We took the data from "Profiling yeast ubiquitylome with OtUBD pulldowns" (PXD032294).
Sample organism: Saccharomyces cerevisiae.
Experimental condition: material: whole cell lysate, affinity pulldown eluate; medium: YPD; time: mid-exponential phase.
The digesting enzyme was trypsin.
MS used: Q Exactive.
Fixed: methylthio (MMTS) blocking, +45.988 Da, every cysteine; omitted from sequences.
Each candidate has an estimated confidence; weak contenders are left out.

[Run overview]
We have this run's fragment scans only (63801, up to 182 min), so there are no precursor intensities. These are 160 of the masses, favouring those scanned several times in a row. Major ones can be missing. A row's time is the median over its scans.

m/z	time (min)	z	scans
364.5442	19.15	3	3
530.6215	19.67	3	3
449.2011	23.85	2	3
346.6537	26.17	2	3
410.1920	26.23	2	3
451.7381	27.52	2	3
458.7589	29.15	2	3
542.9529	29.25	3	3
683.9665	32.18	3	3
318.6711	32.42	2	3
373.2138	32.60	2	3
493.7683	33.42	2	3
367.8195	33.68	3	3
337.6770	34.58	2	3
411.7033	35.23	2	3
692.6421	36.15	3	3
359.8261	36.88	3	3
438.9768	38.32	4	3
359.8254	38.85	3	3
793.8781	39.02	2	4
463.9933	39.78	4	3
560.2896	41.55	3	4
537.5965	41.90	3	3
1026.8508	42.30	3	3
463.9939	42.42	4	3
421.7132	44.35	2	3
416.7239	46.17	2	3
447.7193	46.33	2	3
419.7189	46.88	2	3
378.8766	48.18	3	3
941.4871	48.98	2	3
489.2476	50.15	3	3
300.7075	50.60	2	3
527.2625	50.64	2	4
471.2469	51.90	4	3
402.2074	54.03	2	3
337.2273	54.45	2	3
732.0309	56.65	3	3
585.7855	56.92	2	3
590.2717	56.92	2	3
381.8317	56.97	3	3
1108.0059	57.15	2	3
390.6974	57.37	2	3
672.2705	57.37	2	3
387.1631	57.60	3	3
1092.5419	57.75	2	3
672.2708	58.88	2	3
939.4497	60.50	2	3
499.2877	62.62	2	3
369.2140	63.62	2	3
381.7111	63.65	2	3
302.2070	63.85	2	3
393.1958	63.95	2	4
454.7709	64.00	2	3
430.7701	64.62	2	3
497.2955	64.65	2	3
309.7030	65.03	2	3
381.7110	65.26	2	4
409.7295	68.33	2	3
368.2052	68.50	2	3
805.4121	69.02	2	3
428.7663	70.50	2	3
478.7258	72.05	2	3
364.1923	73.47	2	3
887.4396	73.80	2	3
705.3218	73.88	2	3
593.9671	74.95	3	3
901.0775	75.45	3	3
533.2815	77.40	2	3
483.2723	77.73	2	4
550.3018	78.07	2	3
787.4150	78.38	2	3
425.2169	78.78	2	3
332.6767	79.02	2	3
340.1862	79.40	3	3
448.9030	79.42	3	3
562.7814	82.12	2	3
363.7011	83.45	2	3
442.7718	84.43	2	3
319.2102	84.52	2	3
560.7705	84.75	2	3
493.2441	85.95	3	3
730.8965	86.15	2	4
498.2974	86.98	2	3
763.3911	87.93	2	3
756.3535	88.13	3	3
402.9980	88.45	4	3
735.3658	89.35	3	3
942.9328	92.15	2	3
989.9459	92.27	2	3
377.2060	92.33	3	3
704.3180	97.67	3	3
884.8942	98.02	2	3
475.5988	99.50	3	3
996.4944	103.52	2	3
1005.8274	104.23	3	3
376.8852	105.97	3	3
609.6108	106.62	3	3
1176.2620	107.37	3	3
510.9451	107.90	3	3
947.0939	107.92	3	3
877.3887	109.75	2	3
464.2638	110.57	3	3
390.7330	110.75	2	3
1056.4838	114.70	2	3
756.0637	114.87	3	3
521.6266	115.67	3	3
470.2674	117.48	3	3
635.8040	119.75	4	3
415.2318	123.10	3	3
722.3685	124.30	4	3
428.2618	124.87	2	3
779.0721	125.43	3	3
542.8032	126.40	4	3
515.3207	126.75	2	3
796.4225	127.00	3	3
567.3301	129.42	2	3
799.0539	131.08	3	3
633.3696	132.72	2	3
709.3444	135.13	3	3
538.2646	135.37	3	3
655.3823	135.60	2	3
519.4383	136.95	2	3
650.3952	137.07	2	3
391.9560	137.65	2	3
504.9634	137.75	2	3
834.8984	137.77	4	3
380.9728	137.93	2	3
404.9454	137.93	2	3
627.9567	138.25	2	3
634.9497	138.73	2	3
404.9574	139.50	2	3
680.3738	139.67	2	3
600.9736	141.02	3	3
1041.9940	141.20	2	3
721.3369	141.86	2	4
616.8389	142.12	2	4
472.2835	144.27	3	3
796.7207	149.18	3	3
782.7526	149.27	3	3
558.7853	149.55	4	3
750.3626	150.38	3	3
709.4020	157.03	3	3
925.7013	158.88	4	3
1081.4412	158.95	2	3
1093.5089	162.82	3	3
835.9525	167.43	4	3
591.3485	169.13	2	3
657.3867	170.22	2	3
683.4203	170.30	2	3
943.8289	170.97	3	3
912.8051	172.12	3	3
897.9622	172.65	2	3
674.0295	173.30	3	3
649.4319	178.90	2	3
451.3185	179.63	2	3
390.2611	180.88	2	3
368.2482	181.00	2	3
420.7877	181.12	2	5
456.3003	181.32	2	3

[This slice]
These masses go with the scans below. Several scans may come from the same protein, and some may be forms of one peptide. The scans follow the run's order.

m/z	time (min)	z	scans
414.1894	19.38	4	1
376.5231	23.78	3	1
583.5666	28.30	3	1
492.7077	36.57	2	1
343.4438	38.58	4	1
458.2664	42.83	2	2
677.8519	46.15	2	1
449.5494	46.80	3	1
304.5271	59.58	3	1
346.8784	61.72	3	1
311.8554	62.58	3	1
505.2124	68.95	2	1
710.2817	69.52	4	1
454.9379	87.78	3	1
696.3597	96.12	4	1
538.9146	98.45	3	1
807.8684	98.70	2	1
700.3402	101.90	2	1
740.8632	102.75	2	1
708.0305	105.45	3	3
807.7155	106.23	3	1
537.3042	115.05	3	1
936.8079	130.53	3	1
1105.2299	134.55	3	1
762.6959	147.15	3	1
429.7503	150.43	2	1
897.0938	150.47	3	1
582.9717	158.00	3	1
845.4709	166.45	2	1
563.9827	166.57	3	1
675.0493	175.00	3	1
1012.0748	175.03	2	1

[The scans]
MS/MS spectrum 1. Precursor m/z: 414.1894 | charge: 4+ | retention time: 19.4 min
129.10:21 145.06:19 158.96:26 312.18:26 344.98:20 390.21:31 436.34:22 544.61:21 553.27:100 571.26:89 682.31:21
Interpreted peaks: 312.18 y2 | 571.26 y5
Proposed sequence: NNHISASGNSTSGDHR (60%)
From: Low affinity vacuolar monovalent cation/H(+) antiporter (VNX1, P42839), if the peptide is right

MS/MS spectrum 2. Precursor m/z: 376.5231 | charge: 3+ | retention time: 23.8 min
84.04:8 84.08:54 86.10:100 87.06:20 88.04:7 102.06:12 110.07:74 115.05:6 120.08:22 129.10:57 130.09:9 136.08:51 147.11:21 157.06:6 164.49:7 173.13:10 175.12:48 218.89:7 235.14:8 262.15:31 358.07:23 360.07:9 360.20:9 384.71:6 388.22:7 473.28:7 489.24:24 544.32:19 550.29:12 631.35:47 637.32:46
Interpreted peaks: 86.10 immonium L/I | 87.06 immonium N | 110.07 immonium H | 175.12 y1 | 360.20 y3 | 384.71 y7^2 | 473.28 y4 | 544.32 y5 | 631.35 y6
Proposed sequence: SNSAHSALNAR (99%)
From: Conserved protein (SCY_4255, A6ZME3)

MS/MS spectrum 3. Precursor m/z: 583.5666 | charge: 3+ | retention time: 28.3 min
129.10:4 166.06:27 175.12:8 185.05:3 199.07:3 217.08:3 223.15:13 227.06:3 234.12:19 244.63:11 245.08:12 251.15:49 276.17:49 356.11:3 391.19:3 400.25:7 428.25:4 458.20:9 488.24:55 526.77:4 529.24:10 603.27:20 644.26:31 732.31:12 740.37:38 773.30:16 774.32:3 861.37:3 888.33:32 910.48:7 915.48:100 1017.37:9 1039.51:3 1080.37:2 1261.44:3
Interpreted peaks: 175.12 y1 | 199.07 DT-H2O internal | 217.08 DT internal | 227.06 DE-H2O internal | 244.63 y4^2 | 245.08 DE internal | 276.17 y2 | 391.19 y3 | 458.20 b4 | 488.24 y4 | 529.24 b5 | 603.27 y5 | 644.26 b6 | 732.31 y6 | 773.30 b7 | 888.33 b8 | 1017.37 b9 | 1261.44 b11
Proposed sequence: ARDDADEDEEDPDTR (99%)
From: V-type proton ATPase subunit B (VMA2, P16140)

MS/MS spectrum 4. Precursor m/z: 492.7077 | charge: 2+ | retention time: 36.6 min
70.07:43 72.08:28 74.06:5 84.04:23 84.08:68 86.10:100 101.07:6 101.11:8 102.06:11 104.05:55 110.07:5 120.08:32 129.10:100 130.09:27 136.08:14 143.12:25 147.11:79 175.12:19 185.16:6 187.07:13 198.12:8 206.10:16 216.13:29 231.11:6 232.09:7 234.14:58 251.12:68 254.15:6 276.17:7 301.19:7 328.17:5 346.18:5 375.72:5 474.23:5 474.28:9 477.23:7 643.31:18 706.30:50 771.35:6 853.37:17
Interpreted peaks: 84.04 immonium E-H2O | 84.08 immonium K-NH3 | 101.11 immonium K | 102.06 immonium E | 104.05 immonium M | 120.08 immonium F | 129.10 y1-H2O | 130.09 y1-NH3 | 147.11 y1 | 216.13 y2-H2O | 234.14 y2 | 251.12 a2 | 477.23 y4 | 706.30 y7 | 853.37 y8
Proposed sequence: MFGGDNESK (99%)
From: tRNA (adenine(58)-N(1))-methyltransferase non-catalytic subunit TRM6 (GCD10, P41814)

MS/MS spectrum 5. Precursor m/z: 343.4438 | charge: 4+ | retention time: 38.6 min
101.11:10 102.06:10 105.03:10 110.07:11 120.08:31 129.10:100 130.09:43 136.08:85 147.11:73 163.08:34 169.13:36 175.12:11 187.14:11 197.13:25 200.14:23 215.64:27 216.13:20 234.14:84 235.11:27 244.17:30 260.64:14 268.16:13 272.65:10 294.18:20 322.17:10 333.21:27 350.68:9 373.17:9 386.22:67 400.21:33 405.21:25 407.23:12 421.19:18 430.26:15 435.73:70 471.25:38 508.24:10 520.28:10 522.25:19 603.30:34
Interpreted peaks: 101.11 immonium K | 110.07 immonium H | 129.10 y1-H2O | 130.09 y1-NH3 | 147.11 y1 | 169.13 PV-CO internal | 197.13 PV internal | 200.14 a2 | 215.64 y4^2 | 216.13 y2-H2O | 234.14 y2 | 268.16 PVA internal | 333.21 y3 | 350.68 b6^2 | 400.21 b7^2 | 430.26 y4 | 435.73 b8^2 | 471.25 b9^2 | 603.30 b5
Proposed sequence: NLHTHPVAAPVSK (99%)
From: Dolichyl-phosphate-mannose--protein mannosyltransferase 2 (PMT2, P31382)

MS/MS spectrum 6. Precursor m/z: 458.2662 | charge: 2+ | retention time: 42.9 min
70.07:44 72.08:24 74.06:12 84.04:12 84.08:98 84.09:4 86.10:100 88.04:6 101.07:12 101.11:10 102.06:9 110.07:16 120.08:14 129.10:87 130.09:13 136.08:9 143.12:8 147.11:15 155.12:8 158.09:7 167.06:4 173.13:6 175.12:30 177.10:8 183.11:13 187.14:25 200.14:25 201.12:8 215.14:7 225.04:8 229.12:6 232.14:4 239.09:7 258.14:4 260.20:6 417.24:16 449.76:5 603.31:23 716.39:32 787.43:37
Interpreted peaks: 84.04 immonium E-H2O | 84.08 immonium K-NH3 | 86.10 immonium L/I | 88.04 immonium D | 101.11 a1 | 102.06 immonium E | 158.09 y1-NH3 | 175.12 y1 | 183.11 b2-NH3 | 200.14 b2 | 417.24 y3 | 449.76 precursor-NH3^2 | 603.31 y5 | 716.39 y6 | 787.43 y7
Proposed sequence: KAIADLER (99%)
From: DNA-directed RNA polymerase I subunit RPA49 (RPA49, Q01080)

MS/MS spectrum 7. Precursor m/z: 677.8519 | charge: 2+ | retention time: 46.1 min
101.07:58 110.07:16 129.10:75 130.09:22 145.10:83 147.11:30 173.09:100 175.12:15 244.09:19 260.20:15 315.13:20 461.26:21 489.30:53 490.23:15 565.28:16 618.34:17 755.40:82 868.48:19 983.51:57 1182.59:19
Interpreted peaks: 101.07 immonium Q | 110.07 immonium H | 129.10 y1-H2O | 130.09 y1-NH3 | 145.10 a2 | 147.11 y1 | 173.09 b2 | 244.09 QD internal | 260.20 y2 | 315.13 AQD internal | 489.30 y4 | 618.34 y5 | 755.40 y6 | 868.48 y7 | 983.51 y8 | 1182.59 y10
Proposed sequence: TAAQDIHETQLK (99%)
From: Low affinity vacuolar monovalent cation/H(+) antiporter (VNX1, P42839)

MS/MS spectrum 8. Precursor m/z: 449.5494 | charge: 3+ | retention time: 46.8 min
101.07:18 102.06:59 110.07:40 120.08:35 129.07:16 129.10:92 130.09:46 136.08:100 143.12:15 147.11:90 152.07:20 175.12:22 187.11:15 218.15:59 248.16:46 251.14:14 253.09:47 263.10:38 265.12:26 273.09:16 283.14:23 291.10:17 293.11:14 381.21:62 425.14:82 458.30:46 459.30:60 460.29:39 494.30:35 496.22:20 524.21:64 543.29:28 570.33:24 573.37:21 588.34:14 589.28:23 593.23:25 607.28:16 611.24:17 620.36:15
Interpreted peaks: 101.07 immonium Q | 110.07 immonium H | 129.10 y1-H2O | 130.09 y1-NH3 | 136.08 immonium Y | 147.11 y1 | 187.11 VS internal | 218.15 y2 | 253.09 b2 | 381.21 y3 | 425.14 b4 | 494.30 y4 | 496.22 a5 | 524.21 b5 | 593.23 b6-H2O | 611.24 b6
Proposed sequence: DHGDVSNQLYAK (99%)
From: V-type proton ATPase subunit B (VMA2, P16140)

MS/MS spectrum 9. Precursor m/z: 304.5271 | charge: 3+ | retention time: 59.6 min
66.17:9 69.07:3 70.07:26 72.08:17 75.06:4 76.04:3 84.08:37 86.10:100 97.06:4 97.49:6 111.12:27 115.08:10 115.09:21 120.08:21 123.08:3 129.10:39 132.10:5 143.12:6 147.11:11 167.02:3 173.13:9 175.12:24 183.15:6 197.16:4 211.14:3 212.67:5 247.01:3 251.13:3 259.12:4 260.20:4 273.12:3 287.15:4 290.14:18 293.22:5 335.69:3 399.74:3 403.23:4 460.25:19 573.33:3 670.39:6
Interpreted peaks: 70.07 immonium P | 84.08 immonium K-NH3 | 86.10 immonium L/I | 175.12 y1 | 183.15 PL-CO internal | 211.14 PL internal | 273.12 y2-NH3 | 290.14 y2 | 335.69 y6^2 | 399.74 y7^2 | 403.23 y3 | 460.25 y4 | 573.33 y5 | 670.39 y6
Proposed sequence: LKPLGLDR (99%)
From: Imitation switch two complex protein 1 (ITC1, P53125)

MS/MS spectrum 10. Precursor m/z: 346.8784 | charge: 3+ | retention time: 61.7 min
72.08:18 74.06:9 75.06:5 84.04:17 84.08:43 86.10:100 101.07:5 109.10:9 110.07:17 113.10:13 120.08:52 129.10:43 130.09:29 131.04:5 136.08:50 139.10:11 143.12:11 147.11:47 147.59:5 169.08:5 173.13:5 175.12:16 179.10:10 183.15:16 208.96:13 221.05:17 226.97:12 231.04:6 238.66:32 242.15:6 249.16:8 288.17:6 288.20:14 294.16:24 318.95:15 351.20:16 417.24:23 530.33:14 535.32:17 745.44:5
Interpreted peaks: 74.06 y1^2 | 84.08 immonium K-NH3 | 86.10 immonium L/I | 110.07 immonium H | 120.08 immonium F | 129.10 y1-H2O | 130.09 y1-NH3 | 147.11 y1 | 147.59 b2^2 | 242.15 ALG internal | 288.17 b5^2 | 294.16 b2 | 351.20 y3 | 535.32 y5 | 745.44 b7
Proposed sequence: RHPLALGFK (99%)
From: Low affinity vacuolar monovalent cation/H(+) antiporter (VNX1, P42839)

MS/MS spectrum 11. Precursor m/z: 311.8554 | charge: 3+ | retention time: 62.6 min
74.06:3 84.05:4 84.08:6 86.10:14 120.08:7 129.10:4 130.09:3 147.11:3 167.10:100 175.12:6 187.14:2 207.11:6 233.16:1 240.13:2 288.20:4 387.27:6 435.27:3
Interpreted peaks: 84.05 immonium E-H2O | 84.08 immonium K-NH3 | 86.10 immonium L/I | 120.08 immonium F | 175.12 y1 | 240.13 b2-H2O | 288.20 y2 | 435.27 y3
Proposed sequence: KELQFIR (98%)
From: DNA-directed RNA polymerase I subunit RPA49 (RPA49, Q01080)

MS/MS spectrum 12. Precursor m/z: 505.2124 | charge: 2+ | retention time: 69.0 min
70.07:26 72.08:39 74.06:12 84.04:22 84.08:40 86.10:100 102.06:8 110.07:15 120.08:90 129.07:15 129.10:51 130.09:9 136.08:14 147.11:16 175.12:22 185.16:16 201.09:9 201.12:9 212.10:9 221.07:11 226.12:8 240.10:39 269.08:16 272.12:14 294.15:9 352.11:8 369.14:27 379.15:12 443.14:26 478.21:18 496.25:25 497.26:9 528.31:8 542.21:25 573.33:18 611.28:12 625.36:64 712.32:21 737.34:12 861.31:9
Interpreted peaks: 72.08 immonium V | 84.04 a1 | 84.08 immonium K-NH3 | 102.06 immonium E | 129.10 y1-H2O | 130.09 y1-NH3 | 147.11 y1 | 212.10 a2 | 240.10 b2 | 294.15 y2 | 352.11 b3-NH3 | 369.14 b3 | 379.15 y3-CH4SO | 443.14 y3 | 478.21 y4-CH4SO | 542.21 y4
Proposed sequence: (pyro)-QQEVVCM(ox)K (99%)
From: Dolichyl-phosphate-mannose--protein mannosyltransferase 2 (PMT2, P31382)

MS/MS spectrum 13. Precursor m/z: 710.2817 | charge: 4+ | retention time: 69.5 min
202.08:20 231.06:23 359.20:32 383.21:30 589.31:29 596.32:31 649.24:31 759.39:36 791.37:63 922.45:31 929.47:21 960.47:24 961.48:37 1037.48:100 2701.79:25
Interpreted peaks: 202.08 NS internal | 231.06 DD internal | 383.21 y3 | 596.32 y5 | 649.24 b5 | 759.39 y6 | 922.45 y7 | 1037.48 y8
Proposed sequence: M(ox)KDEEYDDDDDNSNVDYYNVAHR (90%)
From: Transcription regulatory protein SNF2 (SNF2, P22082)

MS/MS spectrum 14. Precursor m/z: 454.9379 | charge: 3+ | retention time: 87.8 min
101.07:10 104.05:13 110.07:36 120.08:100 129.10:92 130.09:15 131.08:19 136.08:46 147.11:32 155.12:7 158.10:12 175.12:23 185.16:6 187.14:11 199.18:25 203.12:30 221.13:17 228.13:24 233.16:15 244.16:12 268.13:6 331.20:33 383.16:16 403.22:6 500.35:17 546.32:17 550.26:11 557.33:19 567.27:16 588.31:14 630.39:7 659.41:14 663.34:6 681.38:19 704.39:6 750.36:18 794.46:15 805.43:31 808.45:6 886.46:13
Interpreted peaks: 120.08 immonium F | 129.10 y1-H2O | 130.09 y1-NH3 | 147.11 y1 | 331.20 y3 | 546.32 y5 | 557.33 b5 | 659.41 y6 | 704.39 b6
Proposed sequence: KLSDIFLSKPSK (90%)
From: Transcription regulatory protein SNF2 (SNF2, P22082)

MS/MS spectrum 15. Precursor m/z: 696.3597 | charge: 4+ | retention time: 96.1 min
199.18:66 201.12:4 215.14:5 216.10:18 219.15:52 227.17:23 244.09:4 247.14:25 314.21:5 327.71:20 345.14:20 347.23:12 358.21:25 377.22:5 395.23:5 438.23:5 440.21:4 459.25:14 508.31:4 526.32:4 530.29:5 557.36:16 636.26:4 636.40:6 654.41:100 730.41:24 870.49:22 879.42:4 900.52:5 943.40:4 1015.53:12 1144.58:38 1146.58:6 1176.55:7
Interpreted peaks: 199.18 a2 | 201.12 LS internal | 216.10 SQ internal | 227.17 b2 | 314.21 b3 | 327.71 y6^2 | 345.14 SQE internal | 347.23 y3 | 395.23 PPLS internal | 508.31 PPLSI internal | 557.36 y5 | 636.40 y6-H2O | 654.41 y6 | 870.49 y8
Proposed sequence: LLSQEIKDVNNDKDDGQSEPPLSIK (90%)
From: tRNA (adenine(58)-N(1))-methyltransferase non-catalytic subunit TRM6 (GCD10, P41814)

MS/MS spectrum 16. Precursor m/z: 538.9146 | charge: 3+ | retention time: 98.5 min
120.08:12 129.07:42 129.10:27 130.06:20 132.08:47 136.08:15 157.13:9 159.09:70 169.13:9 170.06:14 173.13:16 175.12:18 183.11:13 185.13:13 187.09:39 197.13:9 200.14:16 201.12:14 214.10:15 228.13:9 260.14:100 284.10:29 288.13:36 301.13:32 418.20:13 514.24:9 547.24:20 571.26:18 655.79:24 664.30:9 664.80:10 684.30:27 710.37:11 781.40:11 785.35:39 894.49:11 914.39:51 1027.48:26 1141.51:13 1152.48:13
Interpreted peaks: 159.09 immonium W | 175.12 y1 | 200.14 NI-CO internal | 228.13 NI internal | 260.14 a2 | 288.13 b2 | 301.13 WN internal | 418.20 y3 | 514.24 y8^2 | 547.24 y4 | 571.26 y9^2 | 655.79 y10-NH3^2 | 664.30 y10^2 | 664.80 y10^2 M+1 | 684.30 y5 | 785.35 y6 | 914.39 y7 | 1027.48 y8 | 1141.51 y9
Proposed sequence: TWWNIETHENER (99%)
From: Dolichyl-phosphate-mannose--protein mannosyltransferase 2 (PMT2, P31382) (or a close relative)

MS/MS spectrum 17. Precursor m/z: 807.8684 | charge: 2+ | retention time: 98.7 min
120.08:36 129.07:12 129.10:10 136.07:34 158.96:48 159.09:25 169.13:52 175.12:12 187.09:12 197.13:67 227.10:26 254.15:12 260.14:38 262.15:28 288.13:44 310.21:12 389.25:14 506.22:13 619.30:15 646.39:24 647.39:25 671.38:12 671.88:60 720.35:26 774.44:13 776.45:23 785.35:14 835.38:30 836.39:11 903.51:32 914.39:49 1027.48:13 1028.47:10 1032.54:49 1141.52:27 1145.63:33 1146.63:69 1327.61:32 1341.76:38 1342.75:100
The same neutral mass as scan 16, in a different charge state and at about the same time. Shared peaks include that scan's b2, y1, y6, y7, y8 and y9.
Interpreted peaks: 159.09 immonium W | 175.12 y1 | 260.14 a2 | 288.13 b2 | 785.35 y6 | 914.39 y7 | 1027.48 y8 | 1141.52 y9 | 1327.61 y10
Proposed sequence: TWWNIETHENER (99%)
From: Dolichyl-phosphate-mannose--protein mannosyltransferase 2 (PMT2, P31382) (or a close relative)

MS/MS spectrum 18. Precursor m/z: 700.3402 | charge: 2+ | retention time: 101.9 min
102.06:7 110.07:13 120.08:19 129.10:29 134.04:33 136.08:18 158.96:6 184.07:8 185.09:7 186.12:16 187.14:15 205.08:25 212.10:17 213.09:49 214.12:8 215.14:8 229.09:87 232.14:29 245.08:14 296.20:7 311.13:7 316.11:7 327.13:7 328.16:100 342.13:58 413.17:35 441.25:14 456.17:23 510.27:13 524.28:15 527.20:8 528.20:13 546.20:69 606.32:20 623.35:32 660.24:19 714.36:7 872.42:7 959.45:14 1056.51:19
Interpreted peaks: 102.06 immonium E | 134.04 y1 | 185.09 PD-CO internal | 186.12 NV-CO internal | 187.14 LT-CO internal | 205.08 y2 | 212.10 NP internal | 213.09 PD internal | 214.12 NV internal | 215.14 LT internal | 229.09 b2 | 245.08 DE internal | 311.13 b3-NH3 | 316.11 y3-H2O | 327.13 NPD internal | 328.16 b3 | 342.13 PDE internal | 413.17 PDEA internal | 441.25 b4 | 456.17 NPDE internal | 524.28 b5-H2O | 528.20 y5-H2O | 546.20 y5 | 623.35 b6-H2O | 660.24 y6
Proposed sequence: NNVLTVVNPDEAD (99%)
From: Protein SLG1 (SLG1, P54867)

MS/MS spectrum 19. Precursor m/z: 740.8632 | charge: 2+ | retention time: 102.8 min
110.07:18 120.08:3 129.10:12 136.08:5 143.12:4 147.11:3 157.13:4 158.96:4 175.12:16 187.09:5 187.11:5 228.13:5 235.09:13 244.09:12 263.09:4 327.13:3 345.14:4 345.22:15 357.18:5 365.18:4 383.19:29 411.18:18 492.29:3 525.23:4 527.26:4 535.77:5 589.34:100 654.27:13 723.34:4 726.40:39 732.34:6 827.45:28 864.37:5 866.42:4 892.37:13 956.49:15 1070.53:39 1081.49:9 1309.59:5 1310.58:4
Interpreted peaks: 110.07 immonium H | 120.08 immonium F | 175.12 y1 | 228.13 IN internal | 244.09 NE internal | 327.13 NET-H2O internal | 345.14 NET internal | 345.22 y3 | 357.18 INE internal | 383.19 a4 | 411.18 b4 | 492.29 y4 | 525.23 b5 | 535.77 y9^2 | 589.34 y5 | 654.27 b6 | 726.40 y6 | 732.34 precursor-NH3^2 | 827.45 y7 | 892.37 b8 | 956.49 y8 | 1070.53 y9
Proposed sequence: (pyro)-QDAINETHPFGIR (99%)
From: Low affinity vacuolar monovalent cation/H(+) antiporter (VNX1, P42839)

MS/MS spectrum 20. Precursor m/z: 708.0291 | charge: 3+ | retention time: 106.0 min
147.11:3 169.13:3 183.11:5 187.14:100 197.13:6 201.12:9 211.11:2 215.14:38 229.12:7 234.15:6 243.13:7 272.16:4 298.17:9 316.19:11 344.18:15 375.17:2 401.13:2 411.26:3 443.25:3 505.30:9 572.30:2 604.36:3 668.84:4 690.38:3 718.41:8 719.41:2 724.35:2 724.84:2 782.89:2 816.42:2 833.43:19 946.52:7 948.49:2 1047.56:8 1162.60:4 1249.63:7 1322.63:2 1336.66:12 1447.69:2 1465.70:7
Interpreted peaks: nothing assigned
Proposed sequence: no peptide assigned

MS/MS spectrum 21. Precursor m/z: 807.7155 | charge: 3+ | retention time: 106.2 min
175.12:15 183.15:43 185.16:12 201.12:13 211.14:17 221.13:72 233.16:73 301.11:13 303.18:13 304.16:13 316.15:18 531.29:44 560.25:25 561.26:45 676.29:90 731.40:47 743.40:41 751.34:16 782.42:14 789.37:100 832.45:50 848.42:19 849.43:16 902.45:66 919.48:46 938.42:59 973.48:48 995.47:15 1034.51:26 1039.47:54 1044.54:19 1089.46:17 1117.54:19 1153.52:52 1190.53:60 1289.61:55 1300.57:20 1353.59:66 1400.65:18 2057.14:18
Interpreted peaks: 175.12 y1 | 301.11 AND internal | 303.18 y2 | 561.26 y4 | 676.29 y5 | 789.37 y6 | 902.45 y7 | 973.48 y8 | 1044.54 y9
Proposed sequence: AKESLEASEMANDAALLDEEQR as its M+1 isotope (90%)
From: Syntaxin PEP12 (PEP12, P32854)

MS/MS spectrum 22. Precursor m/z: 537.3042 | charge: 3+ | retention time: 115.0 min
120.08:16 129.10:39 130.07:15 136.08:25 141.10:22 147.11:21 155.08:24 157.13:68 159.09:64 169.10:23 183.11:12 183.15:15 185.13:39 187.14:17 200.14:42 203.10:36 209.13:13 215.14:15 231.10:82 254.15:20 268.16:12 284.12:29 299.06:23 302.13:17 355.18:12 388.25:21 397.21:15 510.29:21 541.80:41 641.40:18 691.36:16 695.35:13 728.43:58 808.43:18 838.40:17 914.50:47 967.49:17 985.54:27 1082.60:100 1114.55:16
Interpreted peaks: nothing assigned
Proposed sequence: unknown

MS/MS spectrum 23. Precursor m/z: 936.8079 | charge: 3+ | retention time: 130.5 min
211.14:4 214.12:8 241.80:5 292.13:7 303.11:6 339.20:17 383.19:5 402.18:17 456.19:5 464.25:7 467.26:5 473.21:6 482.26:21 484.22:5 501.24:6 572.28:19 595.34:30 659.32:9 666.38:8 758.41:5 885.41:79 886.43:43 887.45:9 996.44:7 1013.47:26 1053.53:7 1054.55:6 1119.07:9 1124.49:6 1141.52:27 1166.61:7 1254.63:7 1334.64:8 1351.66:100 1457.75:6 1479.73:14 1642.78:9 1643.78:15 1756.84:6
Interpreted peaks: 211.14 PI internal | 214.12 b2 | 292.13 YQ internal | 303.11 NMG internal | 339.20 QPI internal | 383.19 PPST internal | 402.18 b4 | 467.26 QPIQ internal | 482.26 PPSTV internal | 484.22 b5-NH3 | 501.24 b5 | 572.28 b6 | 595.34 PPSTVI internal | 659.32 y5 | 885.41 y7 | 996.44 y8-NH3 | 1013.47 y8 | 1053.53 b11 | 1119.07 y19^2 | 1124.49 y9-NH3 | 1141.52 y9 | 1166.61 b12 | 1334.64 y11-NH3 | 1351.66 y11 | 1457.75 b14 | 1479.73 y12 | 1642.78 y13 | 1643.78 y13 M+1
Proposed sequence: VNMGVAPPSTVIYQPIQQPESAYYR (99%)
From: [PSI+] induction protein 2 (PIN2, Q12057)

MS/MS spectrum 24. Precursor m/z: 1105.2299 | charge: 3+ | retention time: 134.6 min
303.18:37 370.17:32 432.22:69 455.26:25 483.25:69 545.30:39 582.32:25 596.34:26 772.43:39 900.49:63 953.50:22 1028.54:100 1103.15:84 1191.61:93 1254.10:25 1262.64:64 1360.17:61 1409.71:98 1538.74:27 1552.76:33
Interpreted peaks: 303.18 y2 | 370.17 PGSQ internal | 432.22 y3 | 455.26 a5 | 483.25 b5 | 545.30 y4 | 582.32 PGSQIV internal | 596.34 b6 | 772.43 y6 | 900.49 y7 | 1028.54 y8 | 1191.61 y9 | 1262.64 y10 | 1409.71 y11 | 1538.74 y12
Proposed sequence: IPGSQIVIERDPINNEEFAYQQNLIEQR (90%)
From: Syntaxin PEP12 (PEP12, P32854)

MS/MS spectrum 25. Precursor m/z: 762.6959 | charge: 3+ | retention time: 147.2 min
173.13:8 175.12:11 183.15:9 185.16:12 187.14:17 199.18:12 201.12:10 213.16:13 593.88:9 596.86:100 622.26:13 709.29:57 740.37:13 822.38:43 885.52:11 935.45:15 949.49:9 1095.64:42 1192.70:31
Interpreted peaks: nothing assigned
Proposed sequence: no reliable match

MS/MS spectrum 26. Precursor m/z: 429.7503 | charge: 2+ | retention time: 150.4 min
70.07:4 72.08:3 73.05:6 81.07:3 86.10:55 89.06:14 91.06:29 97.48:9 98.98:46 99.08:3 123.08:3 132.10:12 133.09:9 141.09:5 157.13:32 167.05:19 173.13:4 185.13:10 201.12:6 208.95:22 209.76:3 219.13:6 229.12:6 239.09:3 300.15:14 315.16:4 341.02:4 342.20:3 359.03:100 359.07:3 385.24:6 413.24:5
Interpreted peaks: 86.10 immonium L/I | 132.10 y1 | 157.13 a2 | 185.13 b2 | 201.12 y2-H2O | 219.13 y2 | 300.15 b3 | 315.16 y3-H2O | 413.24 b4
Proposed sequence: ALDLLNSI (99%)
From: Vacuolar protein sorting-associated protein VTA1 (VTA1, Q06263)

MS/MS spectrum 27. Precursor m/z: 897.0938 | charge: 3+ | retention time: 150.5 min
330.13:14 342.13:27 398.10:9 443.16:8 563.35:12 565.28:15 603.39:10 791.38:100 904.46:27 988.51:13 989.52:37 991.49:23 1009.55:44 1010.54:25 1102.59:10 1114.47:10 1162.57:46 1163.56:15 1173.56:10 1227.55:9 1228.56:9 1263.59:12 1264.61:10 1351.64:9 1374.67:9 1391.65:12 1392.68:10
Interpreted peaks: 565.28 y4 | 791.38 y6 | 904.46 y7 | 991.49 y8 | 1114.47 b9 | 1162.57 y10 | 1163.56 b10-CH4SO | 1227.55 b10 | 1228.56 b10 M+1 | 1263.59 y11 | 1374.67 y12-NH3 | 1391.65 y12
Proposed sequence: IKNLEM(ox)GCYLAQTGNSLPEWGFR (90%)
From: Dolichyl-phosphate-mannose--protein mannosyltransferase 2 (PMT2, P31382)

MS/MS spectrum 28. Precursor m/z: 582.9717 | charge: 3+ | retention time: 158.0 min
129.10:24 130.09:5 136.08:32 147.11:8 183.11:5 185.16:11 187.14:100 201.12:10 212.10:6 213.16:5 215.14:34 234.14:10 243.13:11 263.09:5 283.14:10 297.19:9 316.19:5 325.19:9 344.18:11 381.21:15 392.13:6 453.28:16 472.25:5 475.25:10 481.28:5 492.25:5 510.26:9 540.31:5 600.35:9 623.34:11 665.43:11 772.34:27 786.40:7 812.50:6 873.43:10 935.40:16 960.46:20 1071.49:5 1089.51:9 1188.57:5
Interpreted peaks: 129.10 y1-H2O | 130.09 y1-NH3 | 136.08 immonium Y | 147.11 y1 | 185.16 a2 | 212.10 PGG internal | 213.16 b2 | 234.14 y2 | 325.19 PGGI internal | 381.21 y3 | 392.13 CLE internal | 472.25 PGGIF internal | 492.25 y4-H2O | 510.26 y4 | 623.34 y5 | 665.43 b7 | 772.34 y6 | 812.50 b8 | 935.40 y7
Proposed sequence: VLKPGGIFYCLEFSK (99%)
From: 2-methoxy-6-polyprenyl-1,4-benzoquinol methylase, mitochondrial (COQ5, P49017)

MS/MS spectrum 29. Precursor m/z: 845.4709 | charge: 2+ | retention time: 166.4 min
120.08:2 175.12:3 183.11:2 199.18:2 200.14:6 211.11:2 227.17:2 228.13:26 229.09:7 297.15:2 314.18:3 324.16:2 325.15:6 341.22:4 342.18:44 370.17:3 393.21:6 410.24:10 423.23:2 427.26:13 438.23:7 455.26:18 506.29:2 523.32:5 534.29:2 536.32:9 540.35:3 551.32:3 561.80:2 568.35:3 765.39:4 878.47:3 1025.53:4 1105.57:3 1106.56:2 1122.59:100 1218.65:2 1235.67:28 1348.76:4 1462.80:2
Interpreted peaks: 120.08 immonium F | 175.12 y1 | 199.18 IL-CO internal | 200.14 a2 | 211.11 b2-NH3 | 227.17 IL internal | 228.13 b2 | 229.09 NN internal | 314.18 a3 | 324.16 b3-H2O | 325.15 b3-NH3 | 341.22 NIL internal | 342.18 b3 | 423.23 y3 | 427.26 a4 | 438.23 b4-NH3 | 455.26 b4 | 536.32 y4 | 540.35 a5 | 551.32 b5-NH3 | 561.80 y9^2 | 568.35 b5 | 765.39 y6 | 878.47 y7 | 1025.53 y8 | 1105.57 y9-NH3 | 1122.59 y9 | 1218.65 y10-NH3 | 1235.67 y10 | 1348.76 y11 | 1462.80 y12
Proposed sequence: LNNILPFINDIFTR (99%)
From: Importin beta SMX1 (SXM1, Q04175)

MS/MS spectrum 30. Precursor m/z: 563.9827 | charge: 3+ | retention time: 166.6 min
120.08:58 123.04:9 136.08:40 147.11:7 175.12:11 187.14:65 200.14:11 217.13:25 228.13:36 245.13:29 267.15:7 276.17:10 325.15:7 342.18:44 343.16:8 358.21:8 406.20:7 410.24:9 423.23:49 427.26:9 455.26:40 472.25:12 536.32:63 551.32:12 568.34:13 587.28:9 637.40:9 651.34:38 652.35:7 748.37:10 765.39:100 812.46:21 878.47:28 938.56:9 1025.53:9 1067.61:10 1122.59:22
Same neutral mass as scan 29, at another charge and at about the same time. Shared peaks include that scan's b5, y1, y3, y4, y6, y7, y8 and y9.
Interpreted peaks: 120.08 immonium F | 175.12 y1 | 200.14 a2 | 217.13 PF-CO internal | 228.13 b2 | 245.13 PF internal | 276.17 y2 | 325.15 b3-NH3 | 342.18 b3 | 343.16 IND internal | 358.21 LPF internal | 406.20 y3-NH3 | 423.23 y3 | 427.26 a4 | 455.26 b4 | 536.32 y4 | 551.32 b5-NH3 | 568.34 b5 | 587.28 PFIND internal | 651.34 y5 | 748.37 y6-NH3 | 765.39 y6 | 812.46 b7 | 878.47 y7 | 1025.53 y8 | 1122.59 y9
Proposed sequence: LNNILPFINDIFTR (99%)
From: Importin beta SMX1 (SXM1, Q04175)

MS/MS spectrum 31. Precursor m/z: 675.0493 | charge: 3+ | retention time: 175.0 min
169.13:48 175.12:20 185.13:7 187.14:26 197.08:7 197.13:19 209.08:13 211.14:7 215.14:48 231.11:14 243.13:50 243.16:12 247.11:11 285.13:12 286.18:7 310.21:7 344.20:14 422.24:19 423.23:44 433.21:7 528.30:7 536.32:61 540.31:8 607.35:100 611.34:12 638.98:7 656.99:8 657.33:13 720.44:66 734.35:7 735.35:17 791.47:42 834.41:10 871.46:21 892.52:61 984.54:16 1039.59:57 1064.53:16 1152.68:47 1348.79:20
Interpreted peaks: 169.13 PV-CO internal | 175.12 y1 | 185.13 AL internal | 197.13 PV internal | 215.14 a2 | 243.13 b2 | 247.11 VM(ox) internal | 286.18 SVV internal | 310.21 PVI internal | 423.23 y3 | 433.21 SVVM(ox) internal | 528.30 b5 | 536.32 y4 | 607.35 y5 | 611.34 b6-CH4SO | 657.33 b6-H2O | 720.44 y6 | 791.47 y7 | 871.46 b8 | 892.52 y8 | 984.54 b9 | 1039.59 y9 | 1152.68 y10 | 1348.79 y12
Proposed sequence: LESVVM(ox)PVIFTALALFTR (99%)
From: Dolichyl-phosphate-mannose--protein mannosyltransferase 2 (PMT2, P31382)

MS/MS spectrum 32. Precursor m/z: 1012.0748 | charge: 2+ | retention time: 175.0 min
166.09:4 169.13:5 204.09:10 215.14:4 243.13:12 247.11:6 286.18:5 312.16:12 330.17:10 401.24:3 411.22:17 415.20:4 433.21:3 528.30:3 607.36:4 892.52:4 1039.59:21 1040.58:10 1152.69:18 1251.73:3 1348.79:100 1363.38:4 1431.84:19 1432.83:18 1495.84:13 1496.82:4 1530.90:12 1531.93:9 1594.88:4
The same neutral mass as scan 31, at another charge and at about the same time. The peaks in common include scan 31's b2, b5, y5, y8, y9, y10 and y12.
Interpreted peaks: 215.14 a2 | 243.13 b2 | 247.11 VM(ox) internal | 286.18 SVV internal | 312.16 b3-H2O | 330.17 b3 | 411.22 b4-H2O | 433.21 SVVM(ox) internal | 528.30 b5 | 607.36 y5 | 892.52 y8 | 1039.59 y9 | 1152.69 y10 | 1251.73 y11 | 1348.79 y12 | 1495.84 y13 | 1530.90 y14-CH4SO | 1594.88 y14
Proposed sequence: LESVVM(ox)PVIFTALALFTR (90%)
From: Dolichyl-phosphate-mannose--protein mannosyltransferase 2 (PMT2, P31382)

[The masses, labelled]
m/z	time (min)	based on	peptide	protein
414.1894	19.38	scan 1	NNHISASGNSTSGDHR (uncertain)	VNX1, if the peptide is right
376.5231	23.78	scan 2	SNSAHSALNAR	Conserved protein (A6ZME3)
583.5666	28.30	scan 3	ARDDADEDEEDPDTR	VMA2
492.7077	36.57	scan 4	MFGGDNESK	GCD10
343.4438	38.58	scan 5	NLHTHPVAAPVSK	PMT2
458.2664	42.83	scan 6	KAIADLER	RPA49
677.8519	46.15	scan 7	TAAQDIHETQLK	VNX1
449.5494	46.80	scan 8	DHGDVSNQLYAK	VMA2
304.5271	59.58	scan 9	LKPLGLDR	ITC1
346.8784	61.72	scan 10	RHPLALGFK	VNX1
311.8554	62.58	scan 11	KELQFIR	RPA49
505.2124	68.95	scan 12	(pyro)-QQEVVCM(ox)K	PMT2
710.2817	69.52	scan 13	M(ox)KDEEYDDDDDNSNVDYYNVAHR	SNF2
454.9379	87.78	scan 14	KLSDIFLSKPSK	SNF2
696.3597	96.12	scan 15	LLSQEIKDVNNDKDDGQSEPPLSIK	GCD10
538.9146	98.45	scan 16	TWWNIETHENER	PMT2 (or a close relative)
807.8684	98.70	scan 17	TWWNIETHENER	PMT2 (or a close relative)
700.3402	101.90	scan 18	NNVLTVVNPDEAD	SLG1
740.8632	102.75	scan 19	(pyro)-QDAINETHPFGIR	VNX1
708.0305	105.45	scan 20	unknown	-
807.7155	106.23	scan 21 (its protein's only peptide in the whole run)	AKESLEASEMANDAALLDEEQR as its M+1 isotope	PEP12 (rests on one peptide)
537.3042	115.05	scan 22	unknown	-
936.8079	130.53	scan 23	VNMGVAPPSTVIYQPIQQPESAYYR	PIN2
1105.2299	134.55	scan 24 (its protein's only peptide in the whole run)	IPGSQIVIERDPINNEEFAYQQNLIEQR	PEP12 (rests on one peptide)
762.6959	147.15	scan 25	unknown	-
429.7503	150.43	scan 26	ALDLLNSI	VTA1
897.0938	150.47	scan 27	IKNLEM(ox)GCYLAQTGNSLPEWGFR	PMT2
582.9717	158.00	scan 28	VLKPGGIFYCLEFSK	COQ5
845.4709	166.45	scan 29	LNNILPFINDIFTR	SXM1
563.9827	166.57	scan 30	LNNILPFINDIFTR	SXM1
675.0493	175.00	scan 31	LESVVM(ox)PVIFTALALFTR	PMT2
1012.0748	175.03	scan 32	LESVVM(ox)PVIFTALALFTR	PMT2

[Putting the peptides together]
- Scans 3 and 8: 2 peptides of V-type proton ATPase subunit B (VMA2, P16140). These scans cover residues 395-406 and 488-502 of its 517 residues.
- Scans 4 and 15: 2 peptides of tRNA (adenine(58)-N(1))-methyltransferase non-catalytic subunit TRM6 (GCD10, P41814). These scans cover residues 85-109 and 255-263 of its 478 residues.
- Scans 5, 12, 16, 17, 27, 31 and 32: 5 peptides of Dolichyl-phosphate-mannose--protein mannosyltransferase 2 (PMT2, P31382). These scans cover residues 62-79, 426-438, 483-513 and 522-533 of its 759 residues. 1 of the peptides could also come from a close relative.
- Scans 6 and 11: 2 peptides of DNA-directed RNA polymerase I subunit RPA49 (RPA49, Q01080). These scans cover residues 139-146 and 211-217 of its 415 residues.
- Scans 7, 10 and 19: 3 peptides of Low affinity vacuolar monovalent cation/H(+) antiporter (VNX1, P42839). These scans cover residues 192-204, 220-231 and 444-452 of its 908 residues. Scan 1 may belong here too.
- Scans 13 and 14: 2 peptides of Transcription regulatory protein SNF2 (SNF2, P22082). These scans cover residues 728-750 and 1571-1582 of its 1703 residues.
- Scans 21 and 24: 2 peptides of Syntaxin PEP12 (PEP12, P32854). These scans cover residues 144-165 and 174-201 of its 288 residues.